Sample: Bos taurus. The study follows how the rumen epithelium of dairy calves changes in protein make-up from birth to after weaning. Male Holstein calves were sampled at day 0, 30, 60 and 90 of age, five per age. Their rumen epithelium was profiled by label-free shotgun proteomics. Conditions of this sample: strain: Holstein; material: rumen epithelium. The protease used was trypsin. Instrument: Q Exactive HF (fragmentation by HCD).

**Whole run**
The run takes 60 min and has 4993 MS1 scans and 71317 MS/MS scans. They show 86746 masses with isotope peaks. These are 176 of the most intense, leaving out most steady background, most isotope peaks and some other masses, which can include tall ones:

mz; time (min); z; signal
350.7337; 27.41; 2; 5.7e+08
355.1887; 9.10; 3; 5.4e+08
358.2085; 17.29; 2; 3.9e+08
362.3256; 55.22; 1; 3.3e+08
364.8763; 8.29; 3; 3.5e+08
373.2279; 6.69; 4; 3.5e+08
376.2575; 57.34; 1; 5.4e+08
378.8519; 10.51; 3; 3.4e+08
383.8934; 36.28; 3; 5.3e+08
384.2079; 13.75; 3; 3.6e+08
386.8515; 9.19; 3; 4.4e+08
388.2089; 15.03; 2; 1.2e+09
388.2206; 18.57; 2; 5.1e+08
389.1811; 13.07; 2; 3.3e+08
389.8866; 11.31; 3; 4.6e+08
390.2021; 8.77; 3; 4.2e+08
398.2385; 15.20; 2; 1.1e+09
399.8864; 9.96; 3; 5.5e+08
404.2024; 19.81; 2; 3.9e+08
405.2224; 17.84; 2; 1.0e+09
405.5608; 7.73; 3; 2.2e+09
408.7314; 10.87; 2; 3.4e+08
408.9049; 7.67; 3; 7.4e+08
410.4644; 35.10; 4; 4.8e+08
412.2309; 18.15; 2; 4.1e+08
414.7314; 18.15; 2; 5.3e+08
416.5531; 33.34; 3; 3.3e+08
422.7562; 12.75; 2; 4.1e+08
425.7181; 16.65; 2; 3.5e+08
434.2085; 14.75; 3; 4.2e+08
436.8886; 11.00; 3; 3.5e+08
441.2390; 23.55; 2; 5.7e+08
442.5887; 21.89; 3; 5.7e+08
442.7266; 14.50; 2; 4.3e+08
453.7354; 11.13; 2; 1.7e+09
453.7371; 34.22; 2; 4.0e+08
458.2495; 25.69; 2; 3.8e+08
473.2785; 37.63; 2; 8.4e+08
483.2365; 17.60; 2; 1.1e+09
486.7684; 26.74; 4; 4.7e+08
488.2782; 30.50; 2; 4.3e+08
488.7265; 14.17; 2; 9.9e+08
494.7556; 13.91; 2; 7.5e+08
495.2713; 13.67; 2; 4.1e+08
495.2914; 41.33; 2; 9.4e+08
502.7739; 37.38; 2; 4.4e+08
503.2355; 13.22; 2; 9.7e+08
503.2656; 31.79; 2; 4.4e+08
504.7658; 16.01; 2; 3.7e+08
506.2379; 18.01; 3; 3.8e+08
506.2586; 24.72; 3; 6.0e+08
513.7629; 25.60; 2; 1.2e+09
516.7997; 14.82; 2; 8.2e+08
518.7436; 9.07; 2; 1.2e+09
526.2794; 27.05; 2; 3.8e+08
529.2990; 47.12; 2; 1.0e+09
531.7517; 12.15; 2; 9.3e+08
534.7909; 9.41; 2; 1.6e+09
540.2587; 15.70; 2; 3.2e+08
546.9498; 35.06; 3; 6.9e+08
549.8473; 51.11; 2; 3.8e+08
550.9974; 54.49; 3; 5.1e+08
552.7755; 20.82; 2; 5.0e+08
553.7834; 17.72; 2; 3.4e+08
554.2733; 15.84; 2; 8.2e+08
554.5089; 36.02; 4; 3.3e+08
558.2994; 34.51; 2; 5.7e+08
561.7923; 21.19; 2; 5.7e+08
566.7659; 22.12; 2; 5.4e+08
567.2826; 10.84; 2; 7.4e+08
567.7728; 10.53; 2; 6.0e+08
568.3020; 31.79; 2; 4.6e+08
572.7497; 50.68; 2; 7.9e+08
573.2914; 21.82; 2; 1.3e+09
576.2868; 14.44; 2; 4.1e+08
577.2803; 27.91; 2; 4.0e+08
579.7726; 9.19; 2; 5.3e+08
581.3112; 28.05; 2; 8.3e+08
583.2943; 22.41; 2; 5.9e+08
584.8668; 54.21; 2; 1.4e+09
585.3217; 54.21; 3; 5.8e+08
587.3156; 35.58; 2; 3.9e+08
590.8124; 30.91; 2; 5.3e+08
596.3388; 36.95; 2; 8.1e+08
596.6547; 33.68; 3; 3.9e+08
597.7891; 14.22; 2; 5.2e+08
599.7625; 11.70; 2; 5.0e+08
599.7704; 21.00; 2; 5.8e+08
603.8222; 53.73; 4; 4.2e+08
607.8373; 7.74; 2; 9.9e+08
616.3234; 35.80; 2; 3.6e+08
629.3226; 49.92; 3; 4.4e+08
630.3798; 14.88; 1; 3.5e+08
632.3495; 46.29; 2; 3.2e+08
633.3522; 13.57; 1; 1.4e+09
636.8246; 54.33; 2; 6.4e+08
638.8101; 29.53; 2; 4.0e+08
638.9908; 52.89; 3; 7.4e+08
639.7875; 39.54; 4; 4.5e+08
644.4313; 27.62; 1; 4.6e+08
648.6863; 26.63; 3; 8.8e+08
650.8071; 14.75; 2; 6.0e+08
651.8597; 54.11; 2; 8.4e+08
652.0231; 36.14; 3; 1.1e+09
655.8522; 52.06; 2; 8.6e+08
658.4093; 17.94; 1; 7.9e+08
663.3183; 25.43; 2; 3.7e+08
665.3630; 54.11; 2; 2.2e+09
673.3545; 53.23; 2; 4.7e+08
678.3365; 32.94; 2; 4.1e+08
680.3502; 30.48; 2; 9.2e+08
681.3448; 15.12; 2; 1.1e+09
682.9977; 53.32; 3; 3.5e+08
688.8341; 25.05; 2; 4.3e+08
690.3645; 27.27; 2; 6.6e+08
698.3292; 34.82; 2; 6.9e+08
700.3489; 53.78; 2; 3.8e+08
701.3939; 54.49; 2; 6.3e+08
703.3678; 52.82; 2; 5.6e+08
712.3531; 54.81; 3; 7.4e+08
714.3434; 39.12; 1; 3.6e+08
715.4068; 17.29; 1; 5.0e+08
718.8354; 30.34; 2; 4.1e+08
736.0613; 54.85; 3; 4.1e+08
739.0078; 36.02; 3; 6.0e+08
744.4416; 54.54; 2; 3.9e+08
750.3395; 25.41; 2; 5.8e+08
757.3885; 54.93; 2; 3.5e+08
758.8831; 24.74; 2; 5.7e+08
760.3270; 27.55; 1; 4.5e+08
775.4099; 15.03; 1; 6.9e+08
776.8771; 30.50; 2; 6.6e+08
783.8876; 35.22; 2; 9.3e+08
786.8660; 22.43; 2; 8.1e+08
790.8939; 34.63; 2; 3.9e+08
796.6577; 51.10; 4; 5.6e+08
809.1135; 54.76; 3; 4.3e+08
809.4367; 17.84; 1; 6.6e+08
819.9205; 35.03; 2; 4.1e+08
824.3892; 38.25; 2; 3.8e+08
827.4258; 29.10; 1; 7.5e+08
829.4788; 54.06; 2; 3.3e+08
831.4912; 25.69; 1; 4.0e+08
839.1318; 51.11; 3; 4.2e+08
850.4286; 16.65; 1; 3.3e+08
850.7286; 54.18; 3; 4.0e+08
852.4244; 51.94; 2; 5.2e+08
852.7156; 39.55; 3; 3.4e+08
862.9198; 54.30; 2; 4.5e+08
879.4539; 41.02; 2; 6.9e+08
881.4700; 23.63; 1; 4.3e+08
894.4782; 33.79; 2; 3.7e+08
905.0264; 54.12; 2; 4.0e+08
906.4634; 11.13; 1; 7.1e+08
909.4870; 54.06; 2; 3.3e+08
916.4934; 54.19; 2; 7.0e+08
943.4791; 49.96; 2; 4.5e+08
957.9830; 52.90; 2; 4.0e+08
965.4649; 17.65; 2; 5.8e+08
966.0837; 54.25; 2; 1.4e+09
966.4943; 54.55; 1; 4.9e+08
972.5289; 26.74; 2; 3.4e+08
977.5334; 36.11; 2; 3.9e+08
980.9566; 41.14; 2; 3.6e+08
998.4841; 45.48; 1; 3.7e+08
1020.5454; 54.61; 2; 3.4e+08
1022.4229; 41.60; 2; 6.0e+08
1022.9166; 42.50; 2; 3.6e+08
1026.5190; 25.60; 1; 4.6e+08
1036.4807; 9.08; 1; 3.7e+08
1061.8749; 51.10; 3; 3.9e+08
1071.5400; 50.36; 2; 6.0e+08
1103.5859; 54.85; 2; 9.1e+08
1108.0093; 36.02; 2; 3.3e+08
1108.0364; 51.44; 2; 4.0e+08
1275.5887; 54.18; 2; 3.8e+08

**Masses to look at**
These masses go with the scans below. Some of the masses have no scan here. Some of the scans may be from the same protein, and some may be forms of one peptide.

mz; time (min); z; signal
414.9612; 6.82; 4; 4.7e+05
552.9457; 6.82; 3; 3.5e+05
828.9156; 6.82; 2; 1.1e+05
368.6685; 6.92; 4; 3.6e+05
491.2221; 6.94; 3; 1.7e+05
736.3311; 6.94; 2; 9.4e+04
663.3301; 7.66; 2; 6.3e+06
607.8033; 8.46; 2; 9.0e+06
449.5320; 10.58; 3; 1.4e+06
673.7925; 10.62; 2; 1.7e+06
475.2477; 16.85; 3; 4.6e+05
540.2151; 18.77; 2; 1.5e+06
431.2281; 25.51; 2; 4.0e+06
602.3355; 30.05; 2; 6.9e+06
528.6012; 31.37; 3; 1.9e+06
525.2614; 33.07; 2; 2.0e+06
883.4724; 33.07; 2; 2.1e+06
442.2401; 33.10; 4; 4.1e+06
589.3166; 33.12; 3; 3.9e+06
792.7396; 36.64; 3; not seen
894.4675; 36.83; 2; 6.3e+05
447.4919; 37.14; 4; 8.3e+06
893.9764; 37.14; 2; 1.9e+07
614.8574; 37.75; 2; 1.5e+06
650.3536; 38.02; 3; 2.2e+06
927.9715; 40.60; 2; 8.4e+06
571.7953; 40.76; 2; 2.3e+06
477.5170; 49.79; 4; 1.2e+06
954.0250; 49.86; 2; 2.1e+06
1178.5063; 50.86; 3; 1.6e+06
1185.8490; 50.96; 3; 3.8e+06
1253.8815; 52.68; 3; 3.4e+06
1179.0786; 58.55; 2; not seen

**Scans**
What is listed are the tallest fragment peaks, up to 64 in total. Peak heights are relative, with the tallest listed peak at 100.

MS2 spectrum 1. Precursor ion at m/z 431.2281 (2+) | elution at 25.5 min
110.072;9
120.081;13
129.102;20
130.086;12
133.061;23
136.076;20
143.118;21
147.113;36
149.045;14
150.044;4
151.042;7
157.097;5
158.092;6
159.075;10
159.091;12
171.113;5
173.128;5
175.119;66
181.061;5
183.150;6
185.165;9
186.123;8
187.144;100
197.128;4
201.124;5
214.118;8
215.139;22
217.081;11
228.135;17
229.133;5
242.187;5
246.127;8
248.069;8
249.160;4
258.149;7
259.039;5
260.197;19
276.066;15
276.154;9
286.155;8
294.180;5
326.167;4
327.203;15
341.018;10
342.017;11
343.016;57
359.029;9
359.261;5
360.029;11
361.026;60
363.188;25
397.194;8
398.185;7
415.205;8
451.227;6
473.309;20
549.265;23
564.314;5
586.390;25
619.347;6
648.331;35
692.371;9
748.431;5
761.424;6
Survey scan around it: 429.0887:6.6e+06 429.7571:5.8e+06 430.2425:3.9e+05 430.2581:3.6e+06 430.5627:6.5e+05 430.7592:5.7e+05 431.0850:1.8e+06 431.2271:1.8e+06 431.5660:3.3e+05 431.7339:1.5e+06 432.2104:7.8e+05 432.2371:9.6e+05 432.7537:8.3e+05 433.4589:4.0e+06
Candidate peptides: {"DC[+57.0215]LNVLK": 0.90}
Source protein: Prefoldin subunit 5 (PFDN5, Q8HYI9)
Ions assigned: 147.113 y1; 586.390 y5; 129.102 y1-18; 473.309 y4; 260.197 y2; 276.066 b2; 130.086 y1-17; 248.069 a2; 242.187 y2-18; 359.261 y3

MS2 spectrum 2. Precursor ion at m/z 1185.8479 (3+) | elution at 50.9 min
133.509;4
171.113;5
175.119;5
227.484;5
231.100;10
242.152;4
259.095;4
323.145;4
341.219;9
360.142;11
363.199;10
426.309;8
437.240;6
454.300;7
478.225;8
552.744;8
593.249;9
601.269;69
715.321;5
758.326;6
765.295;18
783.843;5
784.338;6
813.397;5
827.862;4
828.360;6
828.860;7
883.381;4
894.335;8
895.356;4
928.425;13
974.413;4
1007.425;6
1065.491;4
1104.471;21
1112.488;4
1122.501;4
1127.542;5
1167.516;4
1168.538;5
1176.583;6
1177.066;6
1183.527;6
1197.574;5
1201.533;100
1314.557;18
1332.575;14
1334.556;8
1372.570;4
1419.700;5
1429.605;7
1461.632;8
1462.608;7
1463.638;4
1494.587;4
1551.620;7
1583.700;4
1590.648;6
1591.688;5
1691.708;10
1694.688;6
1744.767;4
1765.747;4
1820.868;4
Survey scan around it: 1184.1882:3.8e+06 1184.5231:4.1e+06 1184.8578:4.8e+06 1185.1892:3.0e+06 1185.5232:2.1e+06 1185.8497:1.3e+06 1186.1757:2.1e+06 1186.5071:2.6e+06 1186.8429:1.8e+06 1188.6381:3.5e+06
Candidate peptides: {"LGLGIDEDDPTADDSSAAVTEEMPPLEGDDDTSR, carrying a sodium ion in place of a proton (+21.982 Da) at an undetermined site": 0.90}
Source protein: Heat shock protein HSP 90-alpha (HSP90AA1, Q76LV2)
Ions assigned: 1201.533 y11; 601.269 y11(2+); 1104.471 y10; 1314.557 y25(2+); 765.295 y7; 1332.575 y12; 928.425 b9; 360.142 internal-TEE; 363.199 y3; 1691.708 y15; 231.100 y4-17(2+); 593.249 y5; 341.219 b4; 478.225 y4; 552.744 y10(2+); 1461.632 y13; 1334.556 b13; 894.335 y8; 426.309 a5; 1551.620 y29(2+); 454.300 b5; 1183.527 y11-18; 1007.425 y9; 437.240 internal-PPLE; 1590.648 y14; 1694.688 b17; 171.113 b2; 175.119 y1; 813.397 b8; 1197.574 b12; 1765.747 b18

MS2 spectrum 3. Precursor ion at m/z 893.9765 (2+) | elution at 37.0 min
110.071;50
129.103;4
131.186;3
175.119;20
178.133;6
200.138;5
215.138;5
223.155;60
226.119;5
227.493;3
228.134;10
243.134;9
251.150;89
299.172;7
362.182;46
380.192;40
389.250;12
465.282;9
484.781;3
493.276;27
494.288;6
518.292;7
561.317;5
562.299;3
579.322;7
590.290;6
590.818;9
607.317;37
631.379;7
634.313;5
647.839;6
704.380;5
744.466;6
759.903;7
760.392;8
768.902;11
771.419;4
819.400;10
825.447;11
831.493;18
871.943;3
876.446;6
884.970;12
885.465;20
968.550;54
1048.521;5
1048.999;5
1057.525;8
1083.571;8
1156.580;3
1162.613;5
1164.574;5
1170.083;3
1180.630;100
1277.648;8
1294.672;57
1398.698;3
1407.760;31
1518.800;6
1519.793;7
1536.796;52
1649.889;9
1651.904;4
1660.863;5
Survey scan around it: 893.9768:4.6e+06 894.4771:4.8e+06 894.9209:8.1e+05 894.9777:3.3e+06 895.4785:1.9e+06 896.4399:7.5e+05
Candidate peptides: {"HLEINPDHSIIETLR": 0.99}
Source protein: Heat shock protein HSP 90-alpha (HSP90AA1, Q76LV2)
Ions assigned: 1180.630 y10; 251.150 b2; 223.155 a2; 1294.672 y11; 968.550 y8; 1536.796 y13; 110.071 Imm-H; 362.182 b3-18; 380.192 b3; 607.317 b5; 1407.760 y12; 493.276 b4; 885.465 p-17(2+); 175.119 y1; 831.493 y7; 884.970 p-18(2+); 389.250 y3; 768.902 y13(2+); 825.447 y14(2+); 228.134 internal-IN; 819.400 b7; 1649.889 y14; 465.282 a4; 590.818 y10(2+); 243.134 internal-LE; 760.392 y13-17(2+); 1083.571 y9; 1277.648 y11-17; 579.322 a5; 518.292 y4; 1519.793 y13-18+i; 631.379 y5; 759.903 y13-18(2+); 647.839 y11(2+); 1518.800 y13-18; 744.466 y6; 590.290 b5-17; 1162.613 y10-18; 215.138 internal-TL; 200.138 internal-IN-28; 484.781 y8(2+); 1398.698 b12; 1156.580 b10

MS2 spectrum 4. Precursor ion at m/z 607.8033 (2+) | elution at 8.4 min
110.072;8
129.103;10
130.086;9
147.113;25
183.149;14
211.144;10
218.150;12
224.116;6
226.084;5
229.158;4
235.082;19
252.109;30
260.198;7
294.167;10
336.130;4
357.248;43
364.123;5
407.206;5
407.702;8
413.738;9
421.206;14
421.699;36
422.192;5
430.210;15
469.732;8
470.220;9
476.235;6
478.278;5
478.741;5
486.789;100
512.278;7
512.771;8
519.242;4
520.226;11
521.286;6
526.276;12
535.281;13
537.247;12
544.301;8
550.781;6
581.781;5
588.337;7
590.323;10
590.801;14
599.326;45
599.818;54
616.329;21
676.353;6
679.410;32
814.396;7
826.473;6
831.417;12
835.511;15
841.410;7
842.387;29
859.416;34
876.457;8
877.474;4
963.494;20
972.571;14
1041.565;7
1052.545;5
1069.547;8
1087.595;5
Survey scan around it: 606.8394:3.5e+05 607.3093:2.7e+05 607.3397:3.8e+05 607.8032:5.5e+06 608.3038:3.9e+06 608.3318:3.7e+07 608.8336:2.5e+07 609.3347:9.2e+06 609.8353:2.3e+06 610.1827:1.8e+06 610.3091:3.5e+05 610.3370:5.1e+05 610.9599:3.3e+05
Candidate peptides: {"NHSTVTVEEAK": 0.99}
Source protein: Tripartite motif-containing protein 29 (TRIM29, A0A3Q1MGC2)
Ions assigned: 252.109 b2; 147.113 y1; 963.494 y9; 235.082 b2-17; 218.150 y2; 129.103 y1-18; 130.086 y1-17; 110.072 Imm-H; 676.353 y6; 224.116 a2; 550.781 y10(2+); 476.235 y4

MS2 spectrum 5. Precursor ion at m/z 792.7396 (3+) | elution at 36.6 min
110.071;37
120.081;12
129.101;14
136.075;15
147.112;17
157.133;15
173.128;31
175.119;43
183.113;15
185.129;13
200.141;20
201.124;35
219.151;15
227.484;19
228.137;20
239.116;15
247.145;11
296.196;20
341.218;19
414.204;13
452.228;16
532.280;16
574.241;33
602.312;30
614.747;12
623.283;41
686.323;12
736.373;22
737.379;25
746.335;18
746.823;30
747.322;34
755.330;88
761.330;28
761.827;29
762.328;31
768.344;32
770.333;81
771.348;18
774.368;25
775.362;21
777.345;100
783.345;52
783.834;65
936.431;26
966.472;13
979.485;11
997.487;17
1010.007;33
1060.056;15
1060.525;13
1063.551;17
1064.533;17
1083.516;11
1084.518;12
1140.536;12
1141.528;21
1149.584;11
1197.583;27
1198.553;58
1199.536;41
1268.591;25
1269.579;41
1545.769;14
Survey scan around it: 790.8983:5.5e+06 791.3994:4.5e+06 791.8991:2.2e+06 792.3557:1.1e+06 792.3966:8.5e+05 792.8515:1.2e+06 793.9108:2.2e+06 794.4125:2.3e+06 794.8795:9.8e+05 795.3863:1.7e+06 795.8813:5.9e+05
Candidate peptides: {"NLDAVHDITVAYPHNIPQTEK with an M+1 precursor": 0.75}
Source protein: Lysocardiolipin acyltransferase 1 (LCLAT1, A0AAA9T5S7), if the peptide is right
Ions assigned: 110.071 Imm-H; 602.312 y5; 200.141 a2; 228.137 b2; 1063.551 y9; 147.112 y1; 532.280 y9(2+); 136.075 Imm-Y; 129.101 y1-18; 414.204 b4; 1060.525 b10-18; 1149.584 b11; 979.485 b9

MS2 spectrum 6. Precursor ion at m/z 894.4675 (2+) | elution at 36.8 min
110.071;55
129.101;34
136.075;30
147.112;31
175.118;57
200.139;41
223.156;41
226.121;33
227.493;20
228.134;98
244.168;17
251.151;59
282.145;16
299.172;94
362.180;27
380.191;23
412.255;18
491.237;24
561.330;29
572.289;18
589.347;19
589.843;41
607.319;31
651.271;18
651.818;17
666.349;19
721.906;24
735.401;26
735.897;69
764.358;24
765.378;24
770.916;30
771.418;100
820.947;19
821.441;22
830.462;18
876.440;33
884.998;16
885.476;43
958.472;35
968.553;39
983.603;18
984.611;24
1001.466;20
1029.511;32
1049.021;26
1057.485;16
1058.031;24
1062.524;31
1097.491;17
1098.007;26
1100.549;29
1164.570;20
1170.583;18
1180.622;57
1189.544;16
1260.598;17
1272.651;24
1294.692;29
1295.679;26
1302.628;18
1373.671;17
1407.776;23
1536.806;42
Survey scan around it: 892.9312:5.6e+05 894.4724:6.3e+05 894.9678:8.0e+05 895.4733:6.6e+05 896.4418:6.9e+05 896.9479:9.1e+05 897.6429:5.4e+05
Candidate peptides: {"HLEINPDHSIIETLR with an M+1 precursor": 0.70}
Source protein: Heat shock protein HSP 90-alpha (HSP90AA1, Q76LV2), if the peptide is right
Ions assigned: 251.151 b2; 175.118 y1; 1180.622 y10; 110.071 Imm-H; 885.476 p-17(2+); 1536.806 y13; 223.156 a2; 968.553 y8; 607.319 b5; 1294.692 y11; 362.180 b3-18; 1407.776 y12; 380.191 b3

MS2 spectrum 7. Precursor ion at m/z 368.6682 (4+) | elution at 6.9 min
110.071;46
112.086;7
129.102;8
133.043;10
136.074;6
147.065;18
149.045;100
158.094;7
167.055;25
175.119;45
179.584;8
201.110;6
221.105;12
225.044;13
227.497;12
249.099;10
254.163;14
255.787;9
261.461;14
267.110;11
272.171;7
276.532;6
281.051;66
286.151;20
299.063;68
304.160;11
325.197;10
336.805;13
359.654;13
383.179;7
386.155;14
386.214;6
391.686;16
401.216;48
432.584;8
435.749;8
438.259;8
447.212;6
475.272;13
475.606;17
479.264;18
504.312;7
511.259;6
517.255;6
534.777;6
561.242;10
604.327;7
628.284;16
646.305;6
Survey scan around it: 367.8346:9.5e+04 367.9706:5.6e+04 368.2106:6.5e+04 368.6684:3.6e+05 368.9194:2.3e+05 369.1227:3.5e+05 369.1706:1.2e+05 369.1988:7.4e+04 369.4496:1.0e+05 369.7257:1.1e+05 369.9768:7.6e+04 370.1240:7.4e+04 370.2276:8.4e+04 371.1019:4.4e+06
Candidate peptides: {"EHHLEHQC[+57.0215]PER": 0.99}
Source protein: TNF receptor-associated factor (TRAF2, E1B9D9)
Ions assigned: 401.216 y3; 110.071 Imm-H; 175.119 y1; 286.151 y2-18; 628.284 b5-18; 386.155 b3-18; 304.160 y2; 267.110 b2; 133.043 Imm-C(cam); 561.242 y4; 249.099 b2-18; 383.179 b6-18(2+); 158.094 y1-17; 112.086 Imm-R-17; 517.255 b4; 646.305 b5; 201.110 y3(2+); 447.212 b7-18(2+)

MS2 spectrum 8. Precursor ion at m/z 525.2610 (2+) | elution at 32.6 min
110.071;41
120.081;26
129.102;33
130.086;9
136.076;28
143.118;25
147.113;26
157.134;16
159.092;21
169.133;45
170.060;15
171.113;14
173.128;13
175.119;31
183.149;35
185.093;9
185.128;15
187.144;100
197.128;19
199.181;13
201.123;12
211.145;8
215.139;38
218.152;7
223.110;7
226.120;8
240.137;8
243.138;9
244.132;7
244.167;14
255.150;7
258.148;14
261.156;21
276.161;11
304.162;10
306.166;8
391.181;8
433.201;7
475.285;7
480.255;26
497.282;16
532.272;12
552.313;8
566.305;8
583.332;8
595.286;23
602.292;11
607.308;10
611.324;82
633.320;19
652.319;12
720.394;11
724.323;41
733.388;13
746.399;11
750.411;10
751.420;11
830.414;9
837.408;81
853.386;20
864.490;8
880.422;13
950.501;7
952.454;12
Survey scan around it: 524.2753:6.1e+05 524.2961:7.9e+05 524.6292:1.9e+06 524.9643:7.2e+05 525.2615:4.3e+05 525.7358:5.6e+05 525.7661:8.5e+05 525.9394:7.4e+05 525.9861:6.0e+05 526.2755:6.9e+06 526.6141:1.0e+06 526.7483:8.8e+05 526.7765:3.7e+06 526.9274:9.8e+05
Candidate peptides: {"PVSDFLDEK": 0.70}
Source protein: Tubulin-specific chaperone D (TBCD, Q28205), if the peptide is right
Ions assigned: 169.133 a2; 129.102 y1-18; 147.113 y1; 120.081 Imm-F; 853.386 y7; 197.128 b2; 633.320 y5-18; 258.148 y2-18; 952.454 y8; 276.161 y2; 130.086 y1-17; 391.181 y3

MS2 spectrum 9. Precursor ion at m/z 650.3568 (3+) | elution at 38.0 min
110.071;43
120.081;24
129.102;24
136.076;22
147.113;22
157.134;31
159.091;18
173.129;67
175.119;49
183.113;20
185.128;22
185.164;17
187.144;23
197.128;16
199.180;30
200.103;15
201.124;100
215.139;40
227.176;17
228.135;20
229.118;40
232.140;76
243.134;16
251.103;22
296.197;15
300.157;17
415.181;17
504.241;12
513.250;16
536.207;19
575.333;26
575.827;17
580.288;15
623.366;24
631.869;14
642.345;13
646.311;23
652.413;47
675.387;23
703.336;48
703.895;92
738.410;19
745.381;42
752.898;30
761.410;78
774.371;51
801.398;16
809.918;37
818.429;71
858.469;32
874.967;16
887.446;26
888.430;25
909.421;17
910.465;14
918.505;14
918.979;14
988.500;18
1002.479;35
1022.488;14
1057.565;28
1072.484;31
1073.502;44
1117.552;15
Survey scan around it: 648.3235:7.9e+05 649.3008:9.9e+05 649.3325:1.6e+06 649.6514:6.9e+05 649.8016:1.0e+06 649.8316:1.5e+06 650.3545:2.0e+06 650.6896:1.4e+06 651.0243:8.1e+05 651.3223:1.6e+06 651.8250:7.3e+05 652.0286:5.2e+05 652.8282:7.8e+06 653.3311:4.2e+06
Candidate peptides: {"LSLNN[+0.9840]GSITHLVVRPDGR": 0.99}
Source protein: Serine/threonine-protein phosphatase PGAM5, mitochondrial (PGAM5, E1BIE7)
Ions assigned: 201.124 b2; 703.895 y13(2+); 761.410 y14(2+); 232.140 y2; 818.429 y15(2+); 173.129 a2; 175.119 y1; 110.071 Imm-H; 215.139 internal-IT; 809.918 y15-17(2+); 752.898 y14-17(2+); 575.333 y10(2+); 623.366 y11-17(2+); 187.144 internal-IT-28; 183.113 b2-18; 228.135 internal-LN; 874.967 y16(2+); 197.128 internal-IT-18; 296.197 b3-18; 631.869 y11(2+)

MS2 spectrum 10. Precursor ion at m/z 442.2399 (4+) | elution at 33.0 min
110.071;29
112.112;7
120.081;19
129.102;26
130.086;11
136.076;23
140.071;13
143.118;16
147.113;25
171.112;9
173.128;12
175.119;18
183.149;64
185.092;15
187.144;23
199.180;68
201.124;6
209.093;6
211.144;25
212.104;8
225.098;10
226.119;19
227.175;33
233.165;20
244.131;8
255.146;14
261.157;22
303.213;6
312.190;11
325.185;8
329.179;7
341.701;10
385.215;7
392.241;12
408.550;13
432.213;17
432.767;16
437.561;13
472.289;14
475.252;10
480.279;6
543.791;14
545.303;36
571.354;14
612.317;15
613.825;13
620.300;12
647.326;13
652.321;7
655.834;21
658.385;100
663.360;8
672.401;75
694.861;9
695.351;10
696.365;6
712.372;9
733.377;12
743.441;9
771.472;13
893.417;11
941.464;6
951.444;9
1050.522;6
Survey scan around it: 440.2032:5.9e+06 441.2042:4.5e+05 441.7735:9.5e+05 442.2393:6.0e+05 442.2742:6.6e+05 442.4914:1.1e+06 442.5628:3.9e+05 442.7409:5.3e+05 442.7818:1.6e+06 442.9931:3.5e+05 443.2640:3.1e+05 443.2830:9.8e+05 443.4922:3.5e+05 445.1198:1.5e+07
Candidate peptides: {"QTLLSHYRPFYVNK": 0.90}
Source protein: Tripartite motif-containing protein 29 (TRIM29, A0A3Q1MGC2)
Ions assigned: 110.071 Imm-H; 129.102 y1-18; 147.113 y1; 136.076 Imm-Y; 261.157 y2; 655.834 y10(2+); 120.081 Imm-F; 612.317 y9(2+); 543.791 y8(2+); 408.550 y9(3+); 437.561 y10(3+); 647.326 y10-17(2+); 613.825 b10-17(2+); 130.086 y1-17; 695.351 b11-17(2+); 475.252 y11(3+); 712.372 y11(2+); 694.861 b11-18(2+); 325.185 b3-18; 212.104 b2-18; 244.131 y2-17

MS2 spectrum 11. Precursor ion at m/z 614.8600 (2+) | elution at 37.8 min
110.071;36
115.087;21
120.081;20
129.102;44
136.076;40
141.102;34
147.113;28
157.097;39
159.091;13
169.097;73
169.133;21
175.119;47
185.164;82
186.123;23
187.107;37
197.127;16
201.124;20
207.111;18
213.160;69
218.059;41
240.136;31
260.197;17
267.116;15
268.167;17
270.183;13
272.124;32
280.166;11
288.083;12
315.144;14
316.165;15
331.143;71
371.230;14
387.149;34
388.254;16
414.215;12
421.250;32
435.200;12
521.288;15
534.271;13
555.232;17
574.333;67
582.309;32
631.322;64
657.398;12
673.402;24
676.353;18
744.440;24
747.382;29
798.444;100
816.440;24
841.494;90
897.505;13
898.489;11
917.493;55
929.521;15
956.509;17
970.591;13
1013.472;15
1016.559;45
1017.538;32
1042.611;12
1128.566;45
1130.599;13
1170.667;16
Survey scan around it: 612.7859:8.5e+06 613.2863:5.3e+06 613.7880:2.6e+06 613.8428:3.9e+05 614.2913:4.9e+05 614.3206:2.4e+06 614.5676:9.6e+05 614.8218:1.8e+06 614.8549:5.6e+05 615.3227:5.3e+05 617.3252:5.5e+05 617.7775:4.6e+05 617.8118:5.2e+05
Candidate peptides: {"VLVGLASEELAK": 0.99}
Source protein: Extended synaptotagmin-2 (ESYT2, A0AAA9SS32)
Ions assigned: 185.164 a2; 213.160 b2; 917.493 y9; 1016.559 y10; 129.102 y1-18; 747.382 y7; 147.113 y1; 201.124 y2-17; 676.353 y6; 898.489 b9
Probably mixed in: VGDDPAVWQLK/2 at m/z 614.32, with 157.097 b2; 260.197 y2; 272.124 b3; 387.149 b4; 388.254 y3; 574.333 y4; 673.402 y5; 744.440 y6; 841.494 y7; 1128.566 y10

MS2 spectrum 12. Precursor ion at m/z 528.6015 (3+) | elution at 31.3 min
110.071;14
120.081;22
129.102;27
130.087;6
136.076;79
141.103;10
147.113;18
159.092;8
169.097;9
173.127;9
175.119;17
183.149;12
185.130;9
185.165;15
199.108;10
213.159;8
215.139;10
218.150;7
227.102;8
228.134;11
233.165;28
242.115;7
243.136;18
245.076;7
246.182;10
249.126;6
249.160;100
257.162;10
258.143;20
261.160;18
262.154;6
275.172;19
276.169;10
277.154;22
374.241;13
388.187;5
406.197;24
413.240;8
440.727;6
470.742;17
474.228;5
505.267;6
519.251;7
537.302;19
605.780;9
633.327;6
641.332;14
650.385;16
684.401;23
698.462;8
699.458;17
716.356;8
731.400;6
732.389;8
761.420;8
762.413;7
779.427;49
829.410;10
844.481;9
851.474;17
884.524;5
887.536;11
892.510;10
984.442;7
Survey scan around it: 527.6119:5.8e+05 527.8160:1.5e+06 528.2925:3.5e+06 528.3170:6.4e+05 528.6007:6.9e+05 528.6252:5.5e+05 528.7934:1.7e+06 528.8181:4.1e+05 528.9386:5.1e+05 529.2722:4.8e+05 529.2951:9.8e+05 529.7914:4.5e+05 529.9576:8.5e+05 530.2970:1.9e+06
Candidate peptides: {"LFLPEGPC[+57.0215]DHTVAK": 0.90}
Source protein: SKI2 subunit of superkiller complex (SKIC2, A0ABI0P467)
Ions assigned: 233.165 a2; 129.102 y1-18; 120.081 Imm-F; 261.160 b2; 147.113 y1; 110.071 Imm-H; 374.241 b3; 605.780 y11(2+); 218.150 y2; 130.087 y1-17
Probably mixed in: YIEIYVQK/2 at m/z 528.29, with 275.172 y2; 277.154 b2; 406.197 b3; 537.302 y4; 650.385 y5; 779.427 y6; 892.510 y7

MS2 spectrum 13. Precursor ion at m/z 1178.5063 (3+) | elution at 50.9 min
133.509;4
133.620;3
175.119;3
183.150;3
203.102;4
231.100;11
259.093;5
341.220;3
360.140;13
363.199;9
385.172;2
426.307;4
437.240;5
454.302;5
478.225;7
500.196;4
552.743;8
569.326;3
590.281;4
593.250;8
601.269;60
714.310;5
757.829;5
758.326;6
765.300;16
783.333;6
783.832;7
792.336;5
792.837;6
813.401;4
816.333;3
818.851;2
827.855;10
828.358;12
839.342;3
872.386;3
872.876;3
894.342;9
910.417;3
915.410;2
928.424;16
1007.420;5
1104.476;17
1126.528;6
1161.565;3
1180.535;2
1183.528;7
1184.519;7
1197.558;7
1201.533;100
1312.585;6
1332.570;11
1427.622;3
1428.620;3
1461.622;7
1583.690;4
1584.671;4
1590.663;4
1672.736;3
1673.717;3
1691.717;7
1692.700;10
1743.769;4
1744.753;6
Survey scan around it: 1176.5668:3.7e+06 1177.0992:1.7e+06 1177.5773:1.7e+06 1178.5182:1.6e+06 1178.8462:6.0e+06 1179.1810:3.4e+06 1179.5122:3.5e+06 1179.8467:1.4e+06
Compared with scan 2, the neutral mass is about 22.02 Da lighter. Recurring here: that scan's y10, y10(2+), y11, y11(2+), y12, y13, y14 and y15.
Candidate peptides: {"LGLGIDEDDPTADDSSAAVTEEMPPLEGDDDTSR": 0.99}
Source protein: Heat shock protein HSP 90-alpha (HSP90AA1, Q76LV2)
Ions assigned: 1201.533 y11; 601.269 y11(2+); 1104.476 y10; 765.300 y7; 928.424 b9; 360.140 internal-TEE; 1332.570 y12; 231.100 y4-17(2+); 363.199 y3; 894.342 y8; 593.250 y5; 552.743 y10(2+); 1691.717 y15; 1184.519 y11-17; 1197.558 b12; 478.225 y4; 1183.528 y11-18; 1461.622 y13; 1126.528 b11; 1312.585 b13; 437.240 internal-PPLE; 1007.420 y9; 259.093 internal-EE; 454.302 b5; 1743.769 b18; 1590.663 y14; 500.196 internal-PTADD; 1583.690 b16-18; 813.401 b8; 426.307 a5; 175.119 y1; 569.326 b6; 341.220 b4; 1428.620 b14+i; 1427.622 b14; 1673.717 y15-18; 1672.736 b17; 910.417 b9-18; 385.172 internal-DPTA

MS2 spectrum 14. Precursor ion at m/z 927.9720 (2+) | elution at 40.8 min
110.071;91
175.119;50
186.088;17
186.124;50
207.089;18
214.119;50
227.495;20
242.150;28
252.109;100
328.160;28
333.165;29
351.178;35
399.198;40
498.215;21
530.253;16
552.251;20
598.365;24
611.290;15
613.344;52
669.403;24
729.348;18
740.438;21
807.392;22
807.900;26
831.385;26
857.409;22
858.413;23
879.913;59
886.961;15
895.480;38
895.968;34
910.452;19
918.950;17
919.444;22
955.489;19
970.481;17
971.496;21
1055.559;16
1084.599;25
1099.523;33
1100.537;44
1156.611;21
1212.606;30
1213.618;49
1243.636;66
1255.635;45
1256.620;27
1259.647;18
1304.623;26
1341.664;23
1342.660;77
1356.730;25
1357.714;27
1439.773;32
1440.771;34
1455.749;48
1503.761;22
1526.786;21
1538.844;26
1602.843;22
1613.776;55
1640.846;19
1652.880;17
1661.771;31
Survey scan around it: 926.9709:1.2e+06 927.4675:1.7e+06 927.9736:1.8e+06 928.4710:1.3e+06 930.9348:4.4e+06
Candidate peptides: {"HNVM[+15.9949]ISTEWAAPNVLR with an M+1 precursor": 0.90}
Source protein: Methanethiol oxidase (SELENBP1, Q2KJ32)
Ions assigned: 252.109 b2; 110.071 Imm-H; 1243.636 y11; 175.119 y1; 351.178 b3; 333.165 b3-18; 1356.730 y12; 598.365 y5; 669.403 y6; 1602.843 y14; 919.444 p-17(2+)+i; 1503.761 y13; 740.438 y7; 1156.611 y10; 498.215 b4; 1652.880 y15-64; 918.950 p-17(2+); 1055.559 y9; 611.290 b5
Probably mixed in: NVNALEIELQAQHSMR/2 at m/z 926.97, with 214.119 b2; 328.160 b3; 399.198 b4; 530.253 y4; 729.348 y6; 857.409 y7; 1341.664 y11

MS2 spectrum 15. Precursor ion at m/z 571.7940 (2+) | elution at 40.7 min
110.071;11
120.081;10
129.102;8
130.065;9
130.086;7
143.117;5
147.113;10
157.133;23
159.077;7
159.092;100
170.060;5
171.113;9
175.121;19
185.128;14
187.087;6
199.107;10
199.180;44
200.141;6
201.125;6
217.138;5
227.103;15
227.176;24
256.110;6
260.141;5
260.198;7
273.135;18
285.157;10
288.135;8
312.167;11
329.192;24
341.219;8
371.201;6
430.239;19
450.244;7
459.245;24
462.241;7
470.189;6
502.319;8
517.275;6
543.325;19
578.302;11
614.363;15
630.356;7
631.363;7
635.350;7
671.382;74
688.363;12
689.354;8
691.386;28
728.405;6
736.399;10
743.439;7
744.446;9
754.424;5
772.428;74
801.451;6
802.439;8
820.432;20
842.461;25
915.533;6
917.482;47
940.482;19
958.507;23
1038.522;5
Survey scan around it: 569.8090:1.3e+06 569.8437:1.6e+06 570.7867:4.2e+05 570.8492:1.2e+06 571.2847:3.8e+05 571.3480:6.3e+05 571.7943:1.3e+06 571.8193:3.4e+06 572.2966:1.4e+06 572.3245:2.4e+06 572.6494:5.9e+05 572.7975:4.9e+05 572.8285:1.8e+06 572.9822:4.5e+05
Candidate peptides: {"TTGFTFVVDR": 0.70}
Source protein: Lysocardiolipin acyltransferase 1 (LCLAT1, A0AAA9T5S7), if the peptide is right
Ions assigned: 175.121 y1; 940.482 y8; 736.399 y6; 120.081 Imm-F; 635.350 y5; 462.241 y8-17(2+); 371.201 y3-18

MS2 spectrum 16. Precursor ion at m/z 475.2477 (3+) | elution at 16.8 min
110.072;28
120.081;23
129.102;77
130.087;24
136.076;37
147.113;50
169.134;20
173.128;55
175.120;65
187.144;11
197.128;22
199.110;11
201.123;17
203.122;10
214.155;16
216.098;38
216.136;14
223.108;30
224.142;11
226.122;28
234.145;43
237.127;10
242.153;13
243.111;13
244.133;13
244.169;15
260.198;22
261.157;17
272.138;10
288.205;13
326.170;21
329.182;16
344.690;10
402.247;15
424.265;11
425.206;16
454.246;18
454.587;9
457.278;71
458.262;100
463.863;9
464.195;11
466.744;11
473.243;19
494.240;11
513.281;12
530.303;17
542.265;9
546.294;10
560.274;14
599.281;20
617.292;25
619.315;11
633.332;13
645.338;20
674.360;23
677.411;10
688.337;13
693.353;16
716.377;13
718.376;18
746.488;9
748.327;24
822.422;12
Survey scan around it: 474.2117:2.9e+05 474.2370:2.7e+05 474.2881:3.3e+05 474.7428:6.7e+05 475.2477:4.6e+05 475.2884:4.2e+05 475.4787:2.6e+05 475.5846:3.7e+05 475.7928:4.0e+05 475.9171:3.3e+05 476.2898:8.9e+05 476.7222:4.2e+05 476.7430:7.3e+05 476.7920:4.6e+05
Candidate peptides: {"VGAHELTADQNLR": 0.99}
Source protein: Ribosomal RNA processing 1 (RRP1, Q148H9)
Ions assigned: 129.102 a2; 175.120 y1; 110.072 Imm-H; 645.338 y5; 530.303 y4; 402.247 y3; 288.205 y2; 716.377 y6; 513.281 y4-17; 494.240 b5

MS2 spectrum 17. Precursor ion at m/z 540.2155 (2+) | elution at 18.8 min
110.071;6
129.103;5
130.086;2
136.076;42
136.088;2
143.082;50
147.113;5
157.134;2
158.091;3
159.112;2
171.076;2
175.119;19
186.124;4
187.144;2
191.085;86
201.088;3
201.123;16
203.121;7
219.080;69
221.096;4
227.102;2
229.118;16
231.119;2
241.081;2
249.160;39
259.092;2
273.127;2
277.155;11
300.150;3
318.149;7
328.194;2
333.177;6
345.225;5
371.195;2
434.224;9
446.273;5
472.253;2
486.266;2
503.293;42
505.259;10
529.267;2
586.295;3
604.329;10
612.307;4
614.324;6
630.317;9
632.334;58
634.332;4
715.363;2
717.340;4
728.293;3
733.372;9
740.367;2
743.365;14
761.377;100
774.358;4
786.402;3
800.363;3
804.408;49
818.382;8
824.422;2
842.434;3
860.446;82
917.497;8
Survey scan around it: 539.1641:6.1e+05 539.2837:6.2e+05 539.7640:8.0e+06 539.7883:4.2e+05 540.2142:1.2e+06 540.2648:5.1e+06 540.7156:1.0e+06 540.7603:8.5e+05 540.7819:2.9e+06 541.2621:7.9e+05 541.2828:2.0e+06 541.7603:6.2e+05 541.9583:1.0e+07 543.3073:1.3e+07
Candidate peptides: unidentified
Several fragments fit a peptide of similar m/z: SMVEEGTGLR/2 at m/z 539.76, with 175.119 y1; 219.080 b2; 318.149 b3; 345.225 y3; 446.273 y4; 503.293 y5; 632.334 y6; 761.377 y7; 860.446 y8

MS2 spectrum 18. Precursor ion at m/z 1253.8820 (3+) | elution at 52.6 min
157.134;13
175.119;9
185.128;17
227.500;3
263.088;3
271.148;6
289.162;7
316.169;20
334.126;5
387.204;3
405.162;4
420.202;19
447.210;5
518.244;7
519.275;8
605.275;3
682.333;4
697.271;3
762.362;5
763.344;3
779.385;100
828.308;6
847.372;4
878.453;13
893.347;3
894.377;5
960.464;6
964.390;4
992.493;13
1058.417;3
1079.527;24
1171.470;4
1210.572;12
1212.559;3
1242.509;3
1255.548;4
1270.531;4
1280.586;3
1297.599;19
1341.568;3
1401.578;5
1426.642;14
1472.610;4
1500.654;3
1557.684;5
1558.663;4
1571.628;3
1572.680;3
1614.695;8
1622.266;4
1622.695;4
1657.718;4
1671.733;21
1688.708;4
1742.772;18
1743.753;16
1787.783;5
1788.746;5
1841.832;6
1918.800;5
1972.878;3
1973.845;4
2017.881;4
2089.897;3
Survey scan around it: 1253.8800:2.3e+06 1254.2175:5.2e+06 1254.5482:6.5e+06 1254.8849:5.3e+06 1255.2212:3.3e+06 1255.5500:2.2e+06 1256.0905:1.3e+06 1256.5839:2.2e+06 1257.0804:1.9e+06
Candidate peptides: {"AIMMASQNLMC[+57.0215]GHQDVMVAGGMESMSNVPYVMNR": 0.99}
Source protein: Acetyl-CoA acetyltransferase, mitochondrial (ACAT1, Q29RZ0)
Ions assigned: 779.385 y6; 1079.527 y9; 1671.733 y15; 316.169 b3; 420.202 y3; 1297.599 y11; 1742.772 y16; 185.128 b2; 1426.642 y12; 157.134 a2; 878.453 y7; 992.493 y8; 1210.572 y10; 175.119 y1; 1614.695 y14; 519.275 y4; 518.244 b5; 289.162 y2; 960.464 b9; 1841.832 y17; 1557.684 y13; 762.362 y6-17; 447.210 b4; 1787.783 b16; 894.377 b16(2+); 334.126 internal-MMA; 1918.800 b17; 2017.881 b18; 405.162 internal-LMC[+57.0215]; 682.333 y5; 847.372 b8; 1688.708 b15; 263.088 internal-MM; 1972.878 y18; 605.275 b6; 1280.586 y11-17

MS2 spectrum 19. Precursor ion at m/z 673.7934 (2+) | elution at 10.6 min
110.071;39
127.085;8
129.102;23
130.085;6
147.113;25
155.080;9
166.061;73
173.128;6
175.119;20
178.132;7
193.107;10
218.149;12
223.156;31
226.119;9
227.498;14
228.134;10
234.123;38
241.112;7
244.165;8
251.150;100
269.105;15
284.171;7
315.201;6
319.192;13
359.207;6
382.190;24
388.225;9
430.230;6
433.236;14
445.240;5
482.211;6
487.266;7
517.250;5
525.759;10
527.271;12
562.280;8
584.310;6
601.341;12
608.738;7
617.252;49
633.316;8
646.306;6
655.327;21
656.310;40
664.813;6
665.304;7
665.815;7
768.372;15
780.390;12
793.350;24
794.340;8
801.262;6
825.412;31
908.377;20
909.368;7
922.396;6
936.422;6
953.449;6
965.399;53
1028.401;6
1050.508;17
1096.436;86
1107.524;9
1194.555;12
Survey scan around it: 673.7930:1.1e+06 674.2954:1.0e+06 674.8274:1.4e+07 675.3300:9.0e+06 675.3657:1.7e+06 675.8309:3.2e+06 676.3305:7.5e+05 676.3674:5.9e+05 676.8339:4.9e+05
Candidate peptides: {"IHMGN[+0.9840]C[+57.0215]AENTAK": 0.99}
Source protein: Acetyl-CoA acetyltransferase, mitochondrial (ACAT1, Q29RZ0)
Ions assigned: 251.150 b2; 1096.436 y10; 965.399 y9; 617.252 y11(2+); 110.071 Imm-H; 223.156 a2; 147.113 y1; 382.190 b3; 793.350 y7; 129.102 y1-18; 908.377 y8; 269.105 internal-HM; 433.236 y4; 218.149 y2; 633.316 y6; 562.280 y5; 241.112 internal-HM-28; 608.738 y11-17(2+); 130.085 y1-17; 1028.401 b9

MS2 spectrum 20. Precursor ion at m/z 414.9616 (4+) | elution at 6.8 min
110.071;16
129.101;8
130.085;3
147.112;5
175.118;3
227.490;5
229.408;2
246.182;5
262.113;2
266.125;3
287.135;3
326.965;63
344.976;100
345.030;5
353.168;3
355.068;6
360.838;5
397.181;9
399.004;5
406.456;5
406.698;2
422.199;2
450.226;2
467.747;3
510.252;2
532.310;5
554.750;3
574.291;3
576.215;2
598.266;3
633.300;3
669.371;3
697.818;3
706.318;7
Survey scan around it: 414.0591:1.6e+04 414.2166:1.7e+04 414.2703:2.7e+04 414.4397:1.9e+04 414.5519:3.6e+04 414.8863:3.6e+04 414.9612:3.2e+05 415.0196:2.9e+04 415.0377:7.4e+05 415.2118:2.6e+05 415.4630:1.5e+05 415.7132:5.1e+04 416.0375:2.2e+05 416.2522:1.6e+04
Candidate peptides: {"QERPPDHQHSAQVK": 0.90}
Source protein: Extended synaptotagmin-2 (ESYT2, A0AAA9SS32)
Ions assigned: 110.071 Imm-H; 397.181 b3-17; 129.101 y1-18; 706.318 b12(2+); 147.112 y1; 532.310 y5; 246.182 y2; 669.371 y6; 697.818 b12-17(2+); 130.085 y1-17; 353.168 b6-18(2+); 633.300 b11-18(2+); 467.747 y8(2+); 287.135 internal-SAQ; 554.750 b9-17(2+); 598.266 b10-17(2+); 422.199 b7-17(2+); 510.252 y13(3+)

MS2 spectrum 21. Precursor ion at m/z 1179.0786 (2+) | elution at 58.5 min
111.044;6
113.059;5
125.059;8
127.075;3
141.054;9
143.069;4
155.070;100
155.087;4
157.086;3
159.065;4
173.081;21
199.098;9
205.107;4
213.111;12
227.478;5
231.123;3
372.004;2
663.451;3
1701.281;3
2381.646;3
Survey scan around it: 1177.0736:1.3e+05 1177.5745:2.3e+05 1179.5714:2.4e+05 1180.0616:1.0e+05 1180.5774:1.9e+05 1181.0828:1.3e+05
Candidate peptides: no confident match

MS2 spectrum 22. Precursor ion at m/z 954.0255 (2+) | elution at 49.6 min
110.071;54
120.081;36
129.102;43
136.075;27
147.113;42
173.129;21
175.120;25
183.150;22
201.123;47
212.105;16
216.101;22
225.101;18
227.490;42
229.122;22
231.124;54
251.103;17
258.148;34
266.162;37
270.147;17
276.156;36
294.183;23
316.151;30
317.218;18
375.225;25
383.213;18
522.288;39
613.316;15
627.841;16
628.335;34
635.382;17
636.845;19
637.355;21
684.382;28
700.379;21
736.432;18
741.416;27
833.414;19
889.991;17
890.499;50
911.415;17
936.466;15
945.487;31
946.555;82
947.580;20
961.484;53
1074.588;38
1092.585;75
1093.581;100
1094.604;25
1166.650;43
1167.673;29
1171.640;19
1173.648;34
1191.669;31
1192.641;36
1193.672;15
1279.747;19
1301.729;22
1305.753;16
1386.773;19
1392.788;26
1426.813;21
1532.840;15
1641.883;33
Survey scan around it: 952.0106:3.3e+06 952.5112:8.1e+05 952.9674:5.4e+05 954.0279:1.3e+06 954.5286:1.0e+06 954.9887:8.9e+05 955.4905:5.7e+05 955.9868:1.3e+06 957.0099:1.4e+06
Candidate peptides: {"KHSQFIGYPITLFVEK": 0.99}
Source protein: Heat shock protein HSP 90-alpha (HSP90AA1, Q76LV2)
Ions assigned: 1093.581 y9-17+i; 946.555 y8; 1092.585 y9-17; 110.071 Imm-H; 961.484 b8; 201.123 internal-VE-28; 129.102 y1-18; 1166.650 y10; 147.113 y1; 522.288 y4; 266.162 b2; 120.081 Imm-F; 276.156 y2; 628.335 b11-17(2+); 258.148 y2-18; 1641.883 y14; 684.382 b12-18(2+); 741.416 b6; 136.075 Imm-Y; 375.225 y3; 229.122 internal-VE; 216.101 internal-SQ; 1426.813 y12; 1171.640 b10; 636.845 b11(2+); 1279.747 y11; 225.101 internal-HS; 736.432 y6; 635.382 y5; 889.991 y15(2+); 627.841 b11-18(2+); 1532.840 b13

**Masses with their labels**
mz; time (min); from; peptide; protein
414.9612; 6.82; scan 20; QERPPDHQHSAQVK; ESYT2
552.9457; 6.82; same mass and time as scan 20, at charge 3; QERPPDHQHSAQVK; ESYT2
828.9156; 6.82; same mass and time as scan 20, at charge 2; QERPPDHQHSAQVK; ESYT2
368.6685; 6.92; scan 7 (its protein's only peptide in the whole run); EHHLEHQC[+57.0215]PER; TRAF2 (rests on one peptide)
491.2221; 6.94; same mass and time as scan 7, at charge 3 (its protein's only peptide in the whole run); EHHLEHQC[+57.0215]PER; TRAF2 (rests on one peptide)
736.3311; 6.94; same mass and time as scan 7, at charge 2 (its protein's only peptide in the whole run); EHHLEHQC[+57.0215]PER; TRAF2 (rests on one peptide)
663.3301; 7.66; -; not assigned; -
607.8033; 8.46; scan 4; NHSTVTVEEAK; TRIM29
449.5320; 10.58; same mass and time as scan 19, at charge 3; IHMGN[+0.9840]C[+57.0215]AENTAK; ACAT1
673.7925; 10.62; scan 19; IHMGN[+0.9840]C[+57.0215]AENTAK; ACAT1
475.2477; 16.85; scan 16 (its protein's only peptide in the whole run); VGAHELTADQNLR; RRP1 (rests on one peptide)
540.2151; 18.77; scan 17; not assigned; -
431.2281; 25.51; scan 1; DC[+57.0215]LNVLK; PFDN5
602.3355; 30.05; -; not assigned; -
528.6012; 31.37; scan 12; LFLPEGPC[+57.0215]DHTVAK; SKIC2
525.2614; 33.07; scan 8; PVSDFLDEK (uncertain); TBCD, if the peptide is right
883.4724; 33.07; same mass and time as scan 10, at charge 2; QTLLSHYRPFYVNK; TRIM29
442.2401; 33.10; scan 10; QTLLSHYRPFYVNK; TRIM29
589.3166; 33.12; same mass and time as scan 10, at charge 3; QTLLSHYRPFYVNK; TRIM29
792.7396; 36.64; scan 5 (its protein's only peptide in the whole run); NLDAVHDITVAYPHNIPQTEK with an M+1 precursor (uncertain); LCLAT1, if the peptide is right (rests on one peptide)
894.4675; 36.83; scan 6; HLEINPDHSIIETLR with an M+1 precursor (uncertain); HSP90AA1, if the peptide is right
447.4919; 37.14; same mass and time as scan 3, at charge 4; HLEINPDHSIIETLR; HSP90AA1
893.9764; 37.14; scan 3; HLEINPDHSIIETLR; HSP90AA1
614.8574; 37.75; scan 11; VLVGLASEELAK; ESYT2
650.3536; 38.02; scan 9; LSLNN[+0.9840]GSITHLVVRPDGR; PGAM5
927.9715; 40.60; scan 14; HNVM[+15.9949]ISTEWAAPNVLR with an M+1 precursor; SELENBP1
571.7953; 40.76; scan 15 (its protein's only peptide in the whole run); TTGFTFVVDR (uncertain); LCLAT1, if the peptide is right (rests on one peptide)
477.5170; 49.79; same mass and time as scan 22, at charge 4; KHSQFIGYPITLFVEK; HSP90AA1
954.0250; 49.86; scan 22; KHSQFIGYPITLFVEK; HSP90AA1
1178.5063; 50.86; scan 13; LGLGIDEDDPTADDSSAAVTEEMPPLEGDDDTSR; HSP90AA1
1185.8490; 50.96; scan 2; LGLGIDEDDPTADDSSAAVTEEMPPLEGDDDTSR plus a sodium ion in place of a proton (+21.982 Da), site not determined; HSP90AA1
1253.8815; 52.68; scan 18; AIMMASQNLMC[+57.0215]GHQDVMVAGGMESMSNVPYVMNR; ACAT1
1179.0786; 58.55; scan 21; not assigned; -

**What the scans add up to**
- Scans 2, 3, 13 and 22: 3 peptides of Heat shock protein HSP 90-alpha (HSP90AA1, Q76LV2). These scans cover residues 209-224, 634-648 and 695-728 of its 733 residues. Scan 6 may belong here too.
- Scans 4 and 10: 2 peptides of Tripartite motif-containing protein 29 (TRIM29, A0A3Q1MGC2). These scans cover residues 254-264 and 594-607 of its 617 residues.
- Scans 11 and 20: 2 peptides of Extended synaptotagmin-2 (ESYT2, A0AAA9SS32). These scans cover residues 664-677 and 899-910 of its 929 residues.
- Scans 18 and 19: 2 peptides of Acetyl-CoA acetyltransferase, mitochondrial (ACAT1, Q29RZ0). These scans cover residues 127-160 and 186-197 of its 422 residues.